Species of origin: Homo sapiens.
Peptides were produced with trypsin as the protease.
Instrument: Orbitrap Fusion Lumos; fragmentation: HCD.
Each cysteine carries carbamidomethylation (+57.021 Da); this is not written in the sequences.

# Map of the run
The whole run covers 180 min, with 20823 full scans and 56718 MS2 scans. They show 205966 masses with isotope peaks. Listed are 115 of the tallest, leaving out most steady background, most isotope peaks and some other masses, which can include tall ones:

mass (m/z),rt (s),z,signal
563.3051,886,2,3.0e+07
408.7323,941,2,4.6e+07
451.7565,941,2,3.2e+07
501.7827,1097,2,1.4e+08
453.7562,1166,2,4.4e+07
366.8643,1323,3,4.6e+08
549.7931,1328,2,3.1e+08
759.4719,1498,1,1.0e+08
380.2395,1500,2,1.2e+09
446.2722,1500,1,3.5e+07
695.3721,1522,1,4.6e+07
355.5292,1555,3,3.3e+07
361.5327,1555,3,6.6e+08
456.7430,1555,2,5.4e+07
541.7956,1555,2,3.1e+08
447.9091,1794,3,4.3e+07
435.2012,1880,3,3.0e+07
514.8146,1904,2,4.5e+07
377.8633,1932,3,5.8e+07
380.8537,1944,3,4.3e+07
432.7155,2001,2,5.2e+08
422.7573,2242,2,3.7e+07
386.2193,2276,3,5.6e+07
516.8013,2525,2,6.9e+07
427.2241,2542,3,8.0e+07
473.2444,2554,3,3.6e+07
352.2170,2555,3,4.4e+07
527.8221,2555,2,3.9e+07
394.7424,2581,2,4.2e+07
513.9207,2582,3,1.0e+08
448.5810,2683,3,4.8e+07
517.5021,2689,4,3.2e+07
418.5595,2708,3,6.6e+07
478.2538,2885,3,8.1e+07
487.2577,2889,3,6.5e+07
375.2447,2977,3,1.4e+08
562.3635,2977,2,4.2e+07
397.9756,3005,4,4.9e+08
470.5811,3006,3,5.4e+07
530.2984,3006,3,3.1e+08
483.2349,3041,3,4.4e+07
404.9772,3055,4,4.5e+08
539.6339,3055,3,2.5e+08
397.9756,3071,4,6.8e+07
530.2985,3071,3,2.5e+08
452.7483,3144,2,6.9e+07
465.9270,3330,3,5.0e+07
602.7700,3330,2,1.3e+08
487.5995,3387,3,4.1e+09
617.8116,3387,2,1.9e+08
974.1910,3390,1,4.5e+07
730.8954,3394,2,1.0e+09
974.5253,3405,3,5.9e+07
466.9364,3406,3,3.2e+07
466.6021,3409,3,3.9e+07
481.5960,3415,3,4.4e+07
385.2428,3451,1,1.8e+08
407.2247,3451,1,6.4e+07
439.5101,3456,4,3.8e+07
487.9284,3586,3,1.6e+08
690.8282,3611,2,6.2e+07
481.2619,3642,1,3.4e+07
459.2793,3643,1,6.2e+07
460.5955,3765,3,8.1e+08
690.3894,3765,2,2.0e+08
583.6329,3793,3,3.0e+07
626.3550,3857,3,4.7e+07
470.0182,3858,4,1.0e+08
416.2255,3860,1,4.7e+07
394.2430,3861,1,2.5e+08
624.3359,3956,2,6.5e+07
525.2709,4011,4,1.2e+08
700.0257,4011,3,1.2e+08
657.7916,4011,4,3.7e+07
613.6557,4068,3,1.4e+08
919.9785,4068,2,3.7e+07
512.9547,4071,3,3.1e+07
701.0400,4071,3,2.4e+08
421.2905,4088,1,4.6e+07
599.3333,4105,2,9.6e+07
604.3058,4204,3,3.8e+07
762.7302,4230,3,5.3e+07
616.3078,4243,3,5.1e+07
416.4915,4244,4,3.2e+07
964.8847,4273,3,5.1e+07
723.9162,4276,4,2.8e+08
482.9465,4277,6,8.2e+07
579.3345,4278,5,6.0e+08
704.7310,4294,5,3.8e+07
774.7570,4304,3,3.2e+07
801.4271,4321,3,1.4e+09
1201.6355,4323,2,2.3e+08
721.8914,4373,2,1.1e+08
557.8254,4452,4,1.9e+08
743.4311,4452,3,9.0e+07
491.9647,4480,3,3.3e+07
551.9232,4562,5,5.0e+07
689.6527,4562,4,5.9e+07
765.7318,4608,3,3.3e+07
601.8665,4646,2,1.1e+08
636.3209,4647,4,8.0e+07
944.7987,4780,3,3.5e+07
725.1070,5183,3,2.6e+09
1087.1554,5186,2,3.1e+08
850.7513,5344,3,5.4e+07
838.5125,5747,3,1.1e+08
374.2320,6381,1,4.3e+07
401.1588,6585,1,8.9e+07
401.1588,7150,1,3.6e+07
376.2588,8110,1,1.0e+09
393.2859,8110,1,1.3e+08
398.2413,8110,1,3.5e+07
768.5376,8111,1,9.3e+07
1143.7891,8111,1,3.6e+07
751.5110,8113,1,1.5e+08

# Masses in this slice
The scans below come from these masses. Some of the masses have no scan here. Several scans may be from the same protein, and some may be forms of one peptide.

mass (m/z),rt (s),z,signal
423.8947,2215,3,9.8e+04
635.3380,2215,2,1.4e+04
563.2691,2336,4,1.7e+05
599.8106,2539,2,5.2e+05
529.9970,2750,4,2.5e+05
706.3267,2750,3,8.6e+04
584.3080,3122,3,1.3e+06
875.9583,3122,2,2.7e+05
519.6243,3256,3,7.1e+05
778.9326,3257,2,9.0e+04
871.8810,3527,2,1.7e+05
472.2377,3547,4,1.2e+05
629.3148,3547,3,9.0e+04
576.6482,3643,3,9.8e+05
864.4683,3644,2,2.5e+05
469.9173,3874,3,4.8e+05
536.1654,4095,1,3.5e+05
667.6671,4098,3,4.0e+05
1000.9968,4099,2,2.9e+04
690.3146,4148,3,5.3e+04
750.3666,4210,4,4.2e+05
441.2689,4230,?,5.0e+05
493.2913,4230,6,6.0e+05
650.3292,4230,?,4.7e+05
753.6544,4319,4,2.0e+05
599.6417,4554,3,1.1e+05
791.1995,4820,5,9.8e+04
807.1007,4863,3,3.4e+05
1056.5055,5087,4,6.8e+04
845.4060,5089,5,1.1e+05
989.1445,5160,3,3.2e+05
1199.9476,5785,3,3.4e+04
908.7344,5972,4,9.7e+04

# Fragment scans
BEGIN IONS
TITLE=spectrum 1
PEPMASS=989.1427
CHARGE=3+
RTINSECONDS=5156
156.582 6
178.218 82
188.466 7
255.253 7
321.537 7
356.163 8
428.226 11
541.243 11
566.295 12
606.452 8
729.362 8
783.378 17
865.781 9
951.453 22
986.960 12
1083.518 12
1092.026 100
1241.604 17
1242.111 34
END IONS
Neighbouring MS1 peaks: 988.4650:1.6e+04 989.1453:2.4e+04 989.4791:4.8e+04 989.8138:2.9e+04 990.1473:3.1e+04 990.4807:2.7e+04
First choice: (pyro)-QMLQGK(gg)PLADTMRPDTLQDYFGQSK, probability 0.90
Annotated peaks: 356.163 b(3), 428.226 internal QGK(gg), 541.243 b(5), 566.295 y(5), 729.362 y(6), 783.378 b(6), 951.453 y(16)++, 986.960 y(17)++, 1083.518 y(19)-NH3++, 1092.026 y(19)++, 1241.604 y(21)++, 1242.111 y(21)++ iso1

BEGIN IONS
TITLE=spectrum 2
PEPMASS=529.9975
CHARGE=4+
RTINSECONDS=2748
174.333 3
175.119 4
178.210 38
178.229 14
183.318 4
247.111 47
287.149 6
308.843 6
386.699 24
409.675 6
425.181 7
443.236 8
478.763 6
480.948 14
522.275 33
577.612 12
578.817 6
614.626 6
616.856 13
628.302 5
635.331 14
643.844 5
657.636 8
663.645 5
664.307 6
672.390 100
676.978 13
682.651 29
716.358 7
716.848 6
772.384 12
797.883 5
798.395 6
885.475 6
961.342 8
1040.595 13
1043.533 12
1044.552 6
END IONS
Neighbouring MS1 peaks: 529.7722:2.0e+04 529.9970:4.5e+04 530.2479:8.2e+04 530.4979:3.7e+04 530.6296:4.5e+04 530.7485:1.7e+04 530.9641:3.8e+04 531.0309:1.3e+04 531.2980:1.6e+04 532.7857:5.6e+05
First choice: AGEEHYNCISALHK(gg)SMR, probability 0.99
Annotated peaks: 175.119 y(1), 386.699 y(5)++, 443.236 y(6)++, 478.763 y(7)++, 522.275 y(8)++, 577.612 y(13)+++, 578.817 y(9)++, 635.331 y(4), 663.645 y(15)+++, 682.651 y(16)+++, 772.384 y(5), 885.475 y(6), 961.342 b(8), 1043.533 y(8)

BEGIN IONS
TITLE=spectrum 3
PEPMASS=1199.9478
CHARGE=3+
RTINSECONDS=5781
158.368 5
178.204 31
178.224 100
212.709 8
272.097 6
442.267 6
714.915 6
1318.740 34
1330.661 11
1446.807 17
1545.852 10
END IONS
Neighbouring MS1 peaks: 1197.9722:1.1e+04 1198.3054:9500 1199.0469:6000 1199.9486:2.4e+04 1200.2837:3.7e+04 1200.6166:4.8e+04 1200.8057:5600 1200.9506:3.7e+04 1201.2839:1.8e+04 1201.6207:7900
First choice: LVQTYSVFPNQDEMSDVVVQPYNSLLTLK(gg)R, probability 0.60; else another sequence or form, probability 0.40
Annotated peaks: 442.267 b(4), 714.915 y(11)-H2O++, 1318.740 y(10), 1330.661 y(22)++, 1446.807 y(11), 1545.852 y(12)

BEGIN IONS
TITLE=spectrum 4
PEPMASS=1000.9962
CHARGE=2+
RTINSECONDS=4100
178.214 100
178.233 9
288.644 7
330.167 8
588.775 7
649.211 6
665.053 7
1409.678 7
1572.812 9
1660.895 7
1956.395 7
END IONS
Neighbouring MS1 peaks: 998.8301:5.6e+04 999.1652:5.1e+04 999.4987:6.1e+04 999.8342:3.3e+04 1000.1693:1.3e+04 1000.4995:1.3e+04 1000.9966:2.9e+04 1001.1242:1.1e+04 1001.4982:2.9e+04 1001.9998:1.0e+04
First choice: SIEVYSAYNNVK(gg)ACLR, probability 0.60; else another sequence or form, probability 0.40
Annotated peaks: 330.167 b(3), 1409.678 y(11)

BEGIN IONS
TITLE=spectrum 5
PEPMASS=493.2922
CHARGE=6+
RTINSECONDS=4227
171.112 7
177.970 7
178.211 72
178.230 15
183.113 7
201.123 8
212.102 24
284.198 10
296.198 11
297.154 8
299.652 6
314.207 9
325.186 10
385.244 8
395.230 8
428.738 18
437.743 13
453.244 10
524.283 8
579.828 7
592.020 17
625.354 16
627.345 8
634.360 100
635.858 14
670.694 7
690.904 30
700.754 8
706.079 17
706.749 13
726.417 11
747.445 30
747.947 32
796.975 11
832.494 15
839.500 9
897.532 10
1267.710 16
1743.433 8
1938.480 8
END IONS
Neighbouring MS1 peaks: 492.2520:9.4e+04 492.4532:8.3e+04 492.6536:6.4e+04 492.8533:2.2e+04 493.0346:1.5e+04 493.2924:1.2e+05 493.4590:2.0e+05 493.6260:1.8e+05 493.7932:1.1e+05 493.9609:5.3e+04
First choice: VTIAQGGVLPNIQAVLLPK(gg)KTESHKAK, probability 0.35; else VTIAQGGVLPNIQAVLLPKK(gg)TESHKAK, probability 0.25; else VTIAQGGVLPNIQAVLLPKKTESHK(gg)AK, probability 0.25
The peaks do not settle the modification site.
Annotated peaks under the best match: 171.112 internal AV, 183.113 b(2)-H2O, 201.123 b(2), 212.102 internal PN, 284.198 internal AVL, 296.198 b(3)-H2O, 314.207 b(3), 325.186 internal LPN, 385.244 b(4), 453.244 internal PNIQ, 524.283 internal PNIQA, 625.354 y(10)-H2O++, 627.345 b(7), 634.360 y(10)++, 690.904 y(11)++, 706.079 y(18)+++, 726.417 b(8), 747.445 y(12)++, 747.947 y(12)++ iso1, 796.975 y(13)++, 832.494 y(14)++, 839.500 b(9), 1267.710 y(10)

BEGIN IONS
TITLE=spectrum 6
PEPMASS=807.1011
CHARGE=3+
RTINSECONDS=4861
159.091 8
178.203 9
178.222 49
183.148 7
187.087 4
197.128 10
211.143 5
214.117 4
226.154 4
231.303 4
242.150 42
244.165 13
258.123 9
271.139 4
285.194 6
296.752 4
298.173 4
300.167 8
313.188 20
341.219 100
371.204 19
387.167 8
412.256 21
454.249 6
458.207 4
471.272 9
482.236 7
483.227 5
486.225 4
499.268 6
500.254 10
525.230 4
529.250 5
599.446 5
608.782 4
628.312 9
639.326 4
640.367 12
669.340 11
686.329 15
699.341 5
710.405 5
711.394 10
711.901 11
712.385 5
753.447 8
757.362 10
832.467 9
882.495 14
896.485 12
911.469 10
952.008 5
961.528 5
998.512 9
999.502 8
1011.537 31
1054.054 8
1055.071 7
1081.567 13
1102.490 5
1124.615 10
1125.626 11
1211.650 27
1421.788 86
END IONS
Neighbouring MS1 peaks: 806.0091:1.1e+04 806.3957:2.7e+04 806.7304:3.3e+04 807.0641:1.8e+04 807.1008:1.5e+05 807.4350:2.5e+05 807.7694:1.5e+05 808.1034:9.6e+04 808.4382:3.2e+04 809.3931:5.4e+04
First choice: AAVAWEAGK(gg)PLSIEEIEVAPPK, probability 0.99
Annotated peaks: 159.091 W immonium, 183.148 internal PL-CO, 211.143 internal PL, 226.154 y(2)-H2O, 242.150 b(3), 244.165 y(2), 258.123 internal AW, 285.194 a(4), 300.167 internal GK(gg), 313.188 b(4), 341.219 y(3), 371.204 internal AGK(gg), 387.167 internal AWE, 412.256 y(4), 471.272 a(5), 499.268 b(5), 628.312 b(6), 639.326 b(12)-H2O++, 640.367 y(6), 699.341 b(7), 711.394 y(13)++, 711.901 y(13)++ iso1, 753.447 y(7), 832.467 y(14)++, 882.495 y(8), 896.485 y(16)++, 952.008 y(17)-H2O++, 998.512 b(9), 1011.537 y(9), 1054.054 y(18)++, 1124.615 y(10), 1125.626 y(10) iso1, 1211.650 y(11), 1421.788 y(13)

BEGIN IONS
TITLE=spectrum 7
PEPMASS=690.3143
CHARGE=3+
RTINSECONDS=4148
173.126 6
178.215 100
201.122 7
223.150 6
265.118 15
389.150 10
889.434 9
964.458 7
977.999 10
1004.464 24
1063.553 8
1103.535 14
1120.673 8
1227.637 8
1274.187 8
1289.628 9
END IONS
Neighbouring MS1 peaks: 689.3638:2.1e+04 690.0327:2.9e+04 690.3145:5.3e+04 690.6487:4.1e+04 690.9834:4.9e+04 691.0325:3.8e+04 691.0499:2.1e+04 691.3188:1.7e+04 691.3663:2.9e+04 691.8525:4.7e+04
First choice: EYVDICWVDAEEK(gg)GNK, probability 0.80; else EYVDICWVDAEEKGNK(gg), probability 0.05
The peaks do not settle the modification site.
Annotated peaks under the best match: 265.118 a(2), 389.150 internal DIC, 889.434 y(7), 1004.464 y(8), 1103.535 y(9), 1289.628 y(10)

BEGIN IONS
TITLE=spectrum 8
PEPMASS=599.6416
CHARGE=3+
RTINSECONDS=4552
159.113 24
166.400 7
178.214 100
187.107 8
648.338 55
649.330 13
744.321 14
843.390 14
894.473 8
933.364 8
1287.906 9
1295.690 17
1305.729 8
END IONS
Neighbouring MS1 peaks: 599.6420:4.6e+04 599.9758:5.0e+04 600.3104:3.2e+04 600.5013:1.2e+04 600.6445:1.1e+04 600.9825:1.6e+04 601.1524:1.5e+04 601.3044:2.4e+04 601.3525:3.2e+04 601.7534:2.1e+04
First choice: SVESVPK(gg)LVSEYMSK, probability 0.90
Annotated peaks: 159.113 a(2), 187.107 b(2), 648.338 y(10)++, 744.321 y(6), 843.390 y(7)

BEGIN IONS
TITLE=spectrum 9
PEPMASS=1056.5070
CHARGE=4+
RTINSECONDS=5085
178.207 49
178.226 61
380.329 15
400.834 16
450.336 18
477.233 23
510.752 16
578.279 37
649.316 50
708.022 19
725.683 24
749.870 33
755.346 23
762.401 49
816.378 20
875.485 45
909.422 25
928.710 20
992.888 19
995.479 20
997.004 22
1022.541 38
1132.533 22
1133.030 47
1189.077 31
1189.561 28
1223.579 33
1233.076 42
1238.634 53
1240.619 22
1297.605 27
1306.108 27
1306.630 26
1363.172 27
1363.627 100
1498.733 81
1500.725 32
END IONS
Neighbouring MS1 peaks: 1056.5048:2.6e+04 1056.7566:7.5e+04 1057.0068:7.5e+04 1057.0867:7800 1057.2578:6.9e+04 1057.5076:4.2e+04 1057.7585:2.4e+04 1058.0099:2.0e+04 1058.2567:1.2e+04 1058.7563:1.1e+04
First choice: SNTTSK(gg)PSHLVDAHTAEVNCLSFNPYSEFILATGSADK, probability 0.90
Annotated peaks: 477.233 y(5), 578.279 y(6), 649.316 y(7), 749.870 y(14)++, 755.346 b(20)+++, 762.401 y(8), 875.485 y(9), 995.479 b(18)++, 1022.541 y(10), 1132.533 b(20)++, 1133.030 b(20)++ iso1, 1189.077 b(21)++, 1223.579 b(22)-H2O++, 1238.634 y(12), 1297.605 b(35)+++, 1306.108 b(23)++, 1498.733 y(14)

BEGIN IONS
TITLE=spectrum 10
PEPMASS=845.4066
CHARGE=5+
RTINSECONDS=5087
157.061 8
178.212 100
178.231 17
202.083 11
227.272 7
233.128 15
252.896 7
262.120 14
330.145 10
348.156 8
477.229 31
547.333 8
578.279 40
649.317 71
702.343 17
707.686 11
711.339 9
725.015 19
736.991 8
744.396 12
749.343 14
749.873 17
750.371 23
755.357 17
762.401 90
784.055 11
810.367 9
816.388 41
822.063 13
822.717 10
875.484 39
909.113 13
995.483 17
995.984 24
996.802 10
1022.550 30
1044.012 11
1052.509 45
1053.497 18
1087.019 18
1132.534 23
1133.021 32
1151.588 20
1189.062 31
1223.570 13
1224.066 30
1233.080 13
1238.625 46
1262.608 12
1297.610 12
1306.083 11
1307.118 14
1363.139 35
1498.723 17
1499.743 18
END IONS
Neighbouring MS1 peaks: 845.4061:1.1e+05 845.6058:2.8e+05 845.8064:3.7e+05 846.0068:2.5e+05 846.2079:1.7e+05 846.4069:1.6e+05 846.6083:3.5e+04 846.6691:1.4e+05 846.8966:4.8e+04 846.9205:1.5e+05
Same neutral mass as scan 9, at another charge and at about the same time. Recurring here: that scan's y(6), y(7), y(8), y(9), y(10), y(12), y(14) and y(14)++.
First choice: SNTTSK(gg)PSHLVDAHTAEVNCLSFNPYSEFILATGSADK, probability 0.90
Annotated peaks: 202.083 b(2), 262.120 internal FN, 330.145 internal PYS-H2O, 348.156 internal PYS, 477.229 y(5), 578.279 y(6), 649.317 y(7), 744.396 y(8)-H2O, 749.873 y(14)++, 750.371 y(14)++ iso1, 755.357 b(20)+++, 762.401 y(8), 822.063 b(22)+++, 875.484 y(9), 995.483 b(18)++, 995.984 b(18)++ iso1, 1022.550 y(10), 1052.509 b(19)++, 1132.534 b(20)++, 1151.588 y(11), 1189.062 b(21)++, 1223.570 b(22)-H2O++, 1224.066 b(22)-NH3++, 1238.625 y(12), 1297.610 b(35)+++, 1363.139 b(24)++, 1498.723 y(14)

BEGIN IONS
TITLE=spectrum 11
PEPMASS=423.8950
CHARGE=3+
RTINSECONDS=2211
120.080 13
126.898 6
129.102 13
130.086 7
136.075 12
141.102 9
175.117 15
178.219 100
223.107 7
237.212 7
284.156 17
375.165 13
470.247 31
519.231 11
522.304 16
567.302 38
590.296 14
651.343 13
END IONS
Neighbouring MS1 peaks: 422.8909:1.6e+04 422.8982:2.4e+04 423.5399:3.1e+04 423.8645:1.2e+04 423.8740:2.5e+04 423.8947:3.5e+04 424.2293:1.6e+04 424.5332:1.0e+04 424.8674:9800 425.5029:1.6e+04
First choice: K(gg)SPYLPSAHR, probability 0.90
Annotated peaks: 136.075 Y immonium, 175.117 y(1), 284.156 y(5)++, 470.247 y(4), 567.302 y(5), 590.296 b(4)

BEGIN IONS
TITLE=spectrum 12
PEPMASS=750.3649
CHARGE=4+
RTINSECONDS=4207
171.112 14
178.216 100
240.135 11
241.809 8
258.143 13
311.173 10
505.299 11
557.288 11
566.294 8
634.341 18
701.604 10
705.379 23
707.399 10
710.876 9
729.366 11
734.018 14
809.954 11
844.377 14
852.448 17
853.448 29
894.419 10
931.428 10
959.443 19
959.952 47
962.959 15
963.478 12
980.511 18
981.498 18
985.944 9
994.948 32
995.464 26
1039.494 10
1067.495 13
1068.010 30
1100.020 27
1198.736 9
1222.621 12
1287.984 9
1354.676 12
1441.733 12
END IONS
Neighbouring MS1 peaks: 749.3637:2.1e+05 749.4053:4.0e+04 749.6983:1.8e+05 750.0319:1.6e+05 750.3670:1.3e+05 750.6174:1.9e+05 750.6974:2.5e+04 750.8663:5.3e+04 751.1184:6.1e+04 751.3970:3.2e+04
First choice: QMLQGK(gg)PLADTM(ox)RPDTLQDYFGQSK, probability 0.90
Annotated peaks: 566.294 y(5), 729.366 y(6), 844.377 y(7), 959.443 y(16)++, 962.959 y(17)-CH4SO++, 985.944 y(17)-H2O++, 994.948 y(17)++, 1067.495 y(9)-H2O, 1100.020 y(19)++

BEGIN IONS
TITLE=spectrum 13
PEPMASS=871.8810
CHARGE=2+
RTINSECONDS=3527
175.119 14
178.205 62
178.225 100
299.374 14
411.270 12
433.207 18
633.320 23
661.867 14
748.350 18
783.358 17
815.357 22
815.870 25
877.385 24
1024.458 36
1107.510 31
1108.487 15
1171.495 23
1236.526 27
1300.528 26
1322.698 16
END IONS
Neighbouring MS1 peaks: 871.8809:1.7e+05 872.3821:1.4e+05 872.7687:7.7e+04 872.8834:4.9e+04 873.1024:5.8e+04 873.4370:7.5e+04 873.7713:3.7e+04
First choice: (ac)-ASK(gg)EM(ox)FEDTVEER, probability 0.99
Annotated peaks: 175.119 y(1), 433.207 y(3), 633.320 y(5), 748.350 y(6), 783.358 y(12)-CH4SO++, 815.357 y(12)++, 877.385 y(7), 1024.458 y(8), 1171.495 y(9), 1300.528 y(10)

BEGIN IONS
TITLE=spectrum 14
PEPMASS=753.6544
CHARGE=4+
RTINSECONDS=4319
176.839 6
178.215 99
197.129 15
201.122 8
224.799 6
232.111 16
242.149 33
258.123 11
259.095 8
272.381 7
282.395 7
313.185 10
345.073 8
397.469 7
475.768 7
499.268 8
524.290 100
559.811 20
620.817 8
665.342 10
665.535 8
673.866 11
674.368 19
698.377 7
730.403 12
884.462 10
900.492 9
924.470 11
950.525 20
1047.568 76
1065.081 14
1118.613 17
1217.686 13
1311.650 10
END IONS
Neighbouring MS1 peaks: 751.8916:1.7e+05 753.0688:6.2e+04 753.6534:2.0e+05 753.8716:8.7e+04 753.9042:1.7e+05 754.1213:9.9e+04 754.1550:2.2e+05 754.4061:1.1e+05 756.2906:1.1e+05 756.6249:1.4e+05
Against scan 6, the neutral mass is about 592.31 Da heavier. The peaks in common include that scan's b(3), b(4) and b(5).
First choice: AAVAWEAGKPLSIEEIEVAPPK(gg)AHEVR, probability 0.90
Annotated peaks: 201.122 internal LS, 242.149 b(3), 258.123 internal AW, 259.095 internal EE, 313.185 b(4), 475.768 y(7)++, 499.268 b(5), 524.290 y(8)++, 559.811 y(9)++, 665.342 y(11)-NH3++, 673.866 y(11)++, 730.403 y(12)++, 884.462 b(9), 900.492 y(23)+++, 950.525 y(7), 1047.568 y(8), 1118.613 y(9), 1217.686 y(10)

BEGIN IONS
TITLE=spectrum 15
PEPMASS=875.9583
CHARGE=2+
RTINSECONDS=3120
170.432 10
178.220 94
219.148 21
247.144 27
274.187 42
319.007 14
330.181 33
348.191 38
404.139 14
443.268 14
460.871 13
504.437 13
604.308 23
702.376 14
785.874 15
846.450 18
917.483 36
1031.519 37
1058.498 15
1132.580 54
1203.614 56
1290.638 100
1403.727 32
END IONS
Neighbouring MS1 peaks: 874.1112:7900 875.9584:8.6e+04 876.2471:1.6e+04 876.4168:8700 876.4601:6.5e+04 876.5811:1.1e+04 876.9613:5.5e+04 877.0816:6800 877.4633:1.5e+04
First choice: FVTLSATNAK(gg)TNDVR, probability 0.99
Annotated peaks: 219.148 a(2), 247.144 b(2), 274.187 y(2), 330.181 b(3)-H2O, 348.191 b(3), 443.268 b(4)-H2O, 604.308 y(5), 702.376 y(12)++, 846.450 y(6), 917.483 y(7), 1031.519 y(8), 1132.580 y(9), 1203.614 y(10), 1290.638 y(11), 1403.727 y(12)

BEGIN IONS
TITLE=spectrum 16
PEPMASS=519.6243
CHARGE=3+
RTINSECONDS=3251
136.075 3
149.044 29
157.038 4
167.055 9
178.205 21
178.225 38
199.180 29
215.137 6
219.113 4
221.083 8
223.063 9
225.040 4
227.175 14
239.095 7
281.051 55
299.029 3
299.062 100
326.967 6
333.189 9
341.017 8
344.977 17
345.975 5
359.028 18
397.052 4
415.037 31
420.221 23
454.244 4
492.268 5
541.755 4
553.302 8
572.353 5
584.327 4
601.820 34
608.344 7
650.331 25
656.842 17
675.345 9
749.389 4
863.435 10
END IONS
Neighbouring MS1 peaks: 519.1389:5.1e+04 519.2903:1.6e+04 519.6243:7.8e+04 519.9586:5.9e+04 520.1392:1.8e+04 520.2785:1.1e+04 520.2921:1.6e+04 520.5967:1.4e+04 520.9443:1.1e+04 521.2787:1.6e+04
First choice: LLQPK(gg)NVMVSTGR, probability 0.99
Annotated peaks: 199.180 a(2), 227.175 b(2), 333.189 y(3), 420.221 y(4), 454.244 internal PK(gg)N, 553.302 y(9)++, 601.820 y(10)++, 650.331 y(6), 656.842 y(11)-H2O++, 749.389 y(7), 863.435 y(8)

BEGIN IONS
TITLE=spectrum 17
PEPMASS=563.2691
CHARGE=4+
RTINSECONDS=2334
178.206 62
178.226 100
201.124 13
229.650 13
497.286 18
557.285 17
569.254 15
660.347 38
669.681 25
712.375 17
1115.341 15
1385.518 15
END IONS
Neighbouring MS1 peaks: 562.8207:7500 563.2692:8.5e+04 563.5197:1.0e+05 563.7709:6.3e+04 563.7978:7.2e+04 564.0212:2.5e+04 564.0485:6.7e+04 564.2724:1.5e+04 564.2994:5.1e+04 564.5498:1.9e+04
First choice: NPHAAK(gg)DSSDPNELYVNHK, probability 0.60; else another sequence or form, probability 0.40
Annotated peaks: 497.286 y(4), 557.285 y(9)++, 569.254 b(10)++, 660.347 y(5)

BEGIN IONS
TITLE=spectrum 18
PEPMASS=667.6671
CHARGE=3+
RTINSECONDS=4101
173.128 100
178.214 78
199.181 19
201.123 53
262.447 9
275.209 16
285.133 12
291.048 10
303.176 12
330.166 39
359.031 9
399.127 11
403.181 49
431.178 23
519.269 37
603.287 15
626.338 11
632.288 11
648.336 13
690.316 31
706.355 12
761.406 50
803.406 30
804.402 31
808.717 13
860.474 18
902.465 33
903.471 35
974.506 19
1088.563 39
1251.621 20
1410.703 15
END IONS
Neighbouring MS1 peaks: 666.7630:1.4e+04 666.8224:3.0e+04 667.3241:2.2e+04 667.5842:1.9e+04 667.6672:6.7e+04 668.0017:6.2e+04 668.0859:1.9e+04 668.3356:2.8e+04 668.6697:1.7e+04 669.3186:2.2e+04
First choice: SIEVYSAYNNVK(gg)ACLR, probability 0.99
Annotated peaks: 173.128 a(2), 201.123 b(2), 330.166 b(3), 519.269 y(4), 761.406 y(5), 860.474 y(6), 1088.563 y(8), 1251.621 y(9)

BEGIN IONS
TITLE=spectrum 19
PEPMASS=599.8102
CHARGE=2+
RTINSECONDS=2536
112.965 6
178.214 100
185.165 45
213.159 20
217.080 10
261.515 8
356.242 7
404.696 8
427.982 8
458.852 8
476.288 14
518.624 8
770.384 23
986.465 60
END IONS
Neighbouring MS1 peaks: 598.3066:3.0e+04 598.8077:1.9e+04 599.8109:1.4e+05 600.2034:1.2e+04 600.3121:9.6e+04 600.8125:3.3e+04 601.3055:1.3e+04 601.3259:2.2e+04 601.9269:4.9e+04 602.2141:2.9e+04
First choice: LVSEYMSK(gg)K, probability 0.80; else LVSEYMSKK(gg), probability 0.05
The peaks do not settle the modification site.
Annotated peaks under the best match: 185.165 a(2), 213.159 b(2), 217.080 internal SE, 476.288 y(3), 770.384 y(5), 986.465 y(7)

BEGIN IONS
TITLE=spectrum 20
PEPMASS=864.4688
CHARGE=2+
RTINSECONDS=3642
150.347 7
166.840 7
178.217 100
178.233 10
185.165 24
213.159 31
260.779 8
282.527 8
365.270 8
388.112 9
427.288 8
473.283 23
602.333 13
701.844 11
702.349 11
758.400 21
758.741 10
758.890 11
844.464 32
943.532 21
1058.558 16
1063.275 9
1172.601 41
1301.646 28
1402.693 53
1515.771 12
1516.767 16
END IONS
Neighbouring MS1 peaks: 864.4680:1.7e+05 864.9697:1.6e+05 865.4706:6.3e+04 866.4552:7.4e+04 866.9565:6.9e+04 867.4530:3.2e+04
First choice: VLITENDVK(gg)EGLQR, probability 0.99
Annotated peaks: 185.165 a(2), 213.159 b(2), 427.288 b(4), 473.283 y(4), 701.844 y(11)++, 702.349 y(11)++ iso1, 844.464 y(6), 943.532 y(7), 1058.558 y(8), 1172.601 y(9), 1301.646 y(10), 1402.693 y(11), 1515.771 y(12), 1516.767 y(12) iso1

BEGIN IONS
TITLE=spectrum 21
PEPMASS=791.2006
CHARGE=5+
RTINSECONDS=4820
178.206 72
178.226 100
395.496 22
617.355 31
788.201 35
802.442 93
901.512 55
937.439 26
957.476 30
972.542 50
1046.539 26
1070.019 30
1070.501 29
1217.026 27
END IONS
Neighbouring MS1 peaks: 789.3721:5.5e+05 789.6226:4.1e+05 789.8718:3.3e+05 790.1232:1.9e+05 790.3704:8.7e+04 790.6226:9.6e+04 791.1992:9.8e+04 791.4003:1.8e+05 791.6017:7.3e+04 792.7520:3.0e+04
First choice: QM(ox)LQGKPLADTMRPDTLQDYFGQSK(gg)AVGQDTLLR, probability 0.30; else QMLQGK(gg)PLADTM(ox)RPDTLQDYFGQSKAVGQDTLLR, probability 0.15; else QM(ox)LQGK(gg)PLADTMRPDTLQDYFGQSKAVGQDTLLR, probability 0.15; else another sequence or form, probability 0.40
The peaks do not settle the modification site.
Annotated peaks under the best match: 617.355 y(5), 802.442 y(7), 901.512 y(8), 972.542 y(9), 1070.019 b(19)-NH3++

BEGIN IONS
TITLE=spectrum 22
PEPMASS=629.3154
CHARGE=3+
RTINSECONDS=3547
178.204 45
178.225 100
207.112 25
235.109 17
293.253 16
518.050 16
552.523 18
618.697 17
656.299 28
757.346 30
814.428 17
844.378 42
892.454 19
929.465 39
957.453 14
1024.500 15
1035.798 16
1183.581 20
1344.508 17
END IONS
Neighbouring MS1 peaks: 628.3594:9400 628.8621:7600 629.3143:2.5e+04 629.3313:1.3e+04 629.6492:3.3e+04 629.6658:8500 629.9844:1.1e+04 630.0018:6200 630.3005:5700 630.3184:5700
First choice: LPK(gg)DFVDLSTGEDAHK, probability 0.90
Annotated peaks: 656.299 y(6), 757.346 y(7), 844.378 y(8), 929.465 b(7)

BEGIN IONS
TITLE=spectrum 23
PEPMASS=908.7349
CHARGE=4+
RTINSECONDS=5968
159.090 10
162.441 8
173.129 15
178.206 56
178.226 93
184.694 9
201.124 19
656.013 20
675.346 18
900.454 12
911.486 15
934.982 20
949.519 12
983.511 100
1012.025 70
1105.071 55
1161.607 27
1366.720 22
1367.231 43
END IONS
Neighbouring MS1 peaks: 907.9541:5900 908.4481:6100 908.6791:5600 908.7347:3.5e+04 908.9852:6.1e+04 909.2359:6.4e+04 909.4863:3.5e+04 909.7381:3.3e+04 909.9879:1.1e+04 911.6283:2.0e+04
First choice: SLLETNEIPSLILWGPPGCGK(gg)TTLAHIIASNSK, probability 0.55; else another sequence or form, probability 0.45
Annotated peaks: 159.090 W immonium, 173.129 a(2), 201.124 b(2), 656.013 y(18)+++, 900.454 b(8), 911.486 y(25)+++, 934.982 y(17)++, 983.511 y(18)++, 1012.025 y(19)++, 1105.071 y(20)++, 1161.607 y(21)++, 1366.720 y(25)++, 1367.231 y(25)++ iso1

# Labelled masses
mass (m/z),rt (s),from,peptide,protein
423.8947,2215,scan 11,K(gg)SPYLPSAHR,TUBG1 (or a close relative)
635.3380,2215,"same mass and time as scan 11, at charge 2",K(gg)SPYLPSAHR,TUBG1 (or a close relative)
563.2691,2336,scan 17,NPHAAK(gg)DSSDPNELYVNHK (uncertain),"POLR1C, if the peptide is right"
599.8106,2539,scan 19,LVSEYMSK(gg)K (site uncertain),ADH5
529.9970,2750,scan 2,AGEEHYNCISALHK(gg)SMR,WRNIP1
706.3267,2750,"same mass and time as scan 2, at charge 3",AGEEHYNCISALHK(gg)SMR,WRNIP1
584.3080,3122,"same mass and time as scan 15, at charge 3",FVTLSATNAK(gg)TNDVR,WRNIP1
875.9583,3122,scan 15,FVTLSATNAK(gg)TNDVR,WRNIP1
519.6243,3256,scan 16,LLQPK(gg)NVMVSTGR,TUBG1 (or a close relative)
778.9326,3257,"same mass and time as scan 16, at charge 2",LLQPK(gg)NVMVSTGR,TUBG1 (or a close relative)
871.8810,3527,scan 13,(ac)-ASK(gg)EM(ox)FEDTVEER,RBBP7
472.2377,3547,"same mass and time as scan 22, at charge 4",LPK(gg)DFVDLSTGEDAHK,CDC123
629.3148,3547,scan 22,LPK(gg)DFVDLSTGEDAHK,CDC123
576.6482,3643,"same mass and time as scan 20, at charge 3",VLITENDVK(gg)EGLQR,WRNIP1
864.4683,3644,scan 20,VLITENDVK(gg)EGLQR,WRNIP1
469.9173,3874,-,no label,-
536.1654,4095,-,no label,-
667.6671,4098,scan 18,SIEVYSAYNNVK(gg)ACLR,WRNIP1
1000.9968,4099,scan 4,SIEVYSAYNNVK(gg)ACLR (uncertain),"WRNIP1, if the peptide is right"
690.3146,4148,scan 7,EYVDICWVDAEEK(gg)GNK (site uncertain),ZFYVE16
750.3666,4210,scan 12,QMLQGK(gg)PLADTM(ox)RPDTLQDYFGQSK,WRNIP1
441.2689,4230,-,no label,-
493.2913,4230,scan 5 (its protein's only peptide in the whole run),VTIAQGGVLPNIQAVLLPK(gg)KTESHKAK (site uncertain),H2AC20 (rests on one peptide)
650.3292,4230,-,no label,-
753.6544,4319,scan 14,AAVAWEAGKPLSIEEIEVAPPK(gg)AHEVR,ADH5
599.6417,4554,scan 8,SVESVPK(gg)LVSEYMSK,ADH5
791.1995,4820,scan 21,QM(ox)LQGKPLADTMRPDTLQDYFGQSK(gg)AVGQDTLLR (only a guess),"WRNIP1, if the peptide is right"
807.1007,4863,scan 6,AAVAWEAGK(gg)PLSIEEIEVAPPK,ADH5
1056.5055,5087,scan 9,SNTTSK(gg)PSHLVDAHTAEVNCLSFNPYSEFILATGSADK,RBBP7
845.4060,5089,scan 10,SNTTSK(gg)PSHLVDAHTAEVNCLSFNPYSEFILATGSADK,RBBP7
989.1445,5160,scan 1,(pyro)-QMLQGK(gg)PLADTMRPDTLQDYFGQSK,WRNIP1
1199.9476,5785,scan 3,LVQTYSVFPNQDEMSDVVVQPYNSLLTLK(gg)R (uncertain),"TUBG1, if the peptide is right"
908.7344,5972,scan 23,SLLETNEIPSLILWGPPGCGK(gg)TTLAHIIASNSK (uncertain),"WRNIP1, if the peptide is right"

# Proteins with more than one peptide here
- Scans 1, 2, 12, 15, 18 and 20: 5 peptides of ATPase WRNIP1 (WRNIP1, Q96S55). These scans cover residues 220-244, 292-306, 474-487, 495-511 and 590-605 of its 665 residues. Scans 4, 21 and 23 may belong here too.
- Scans 6, 8, 14 and 19: 4 peptides of Alcohol dehydrogenase class-3 (ADH5, P11766). These scans cover residues 10-36 and 324-339 of its 374 residues.
- Scans 9, 10 and 13: 2 peptides of Histone-binding protein RBBP7 (RBBP7, Q16576). These scans cover residues 2-14 and 258-295 of its 425 residues.
- Scans 11 and 16: 2 peptides of Tubulin gamma-1 chain (TUBG1, P23258). These scans cover residues 297-309 and 363-372 of its 451 residues. Each could also come from a close relative. Scan 3 may belong here too.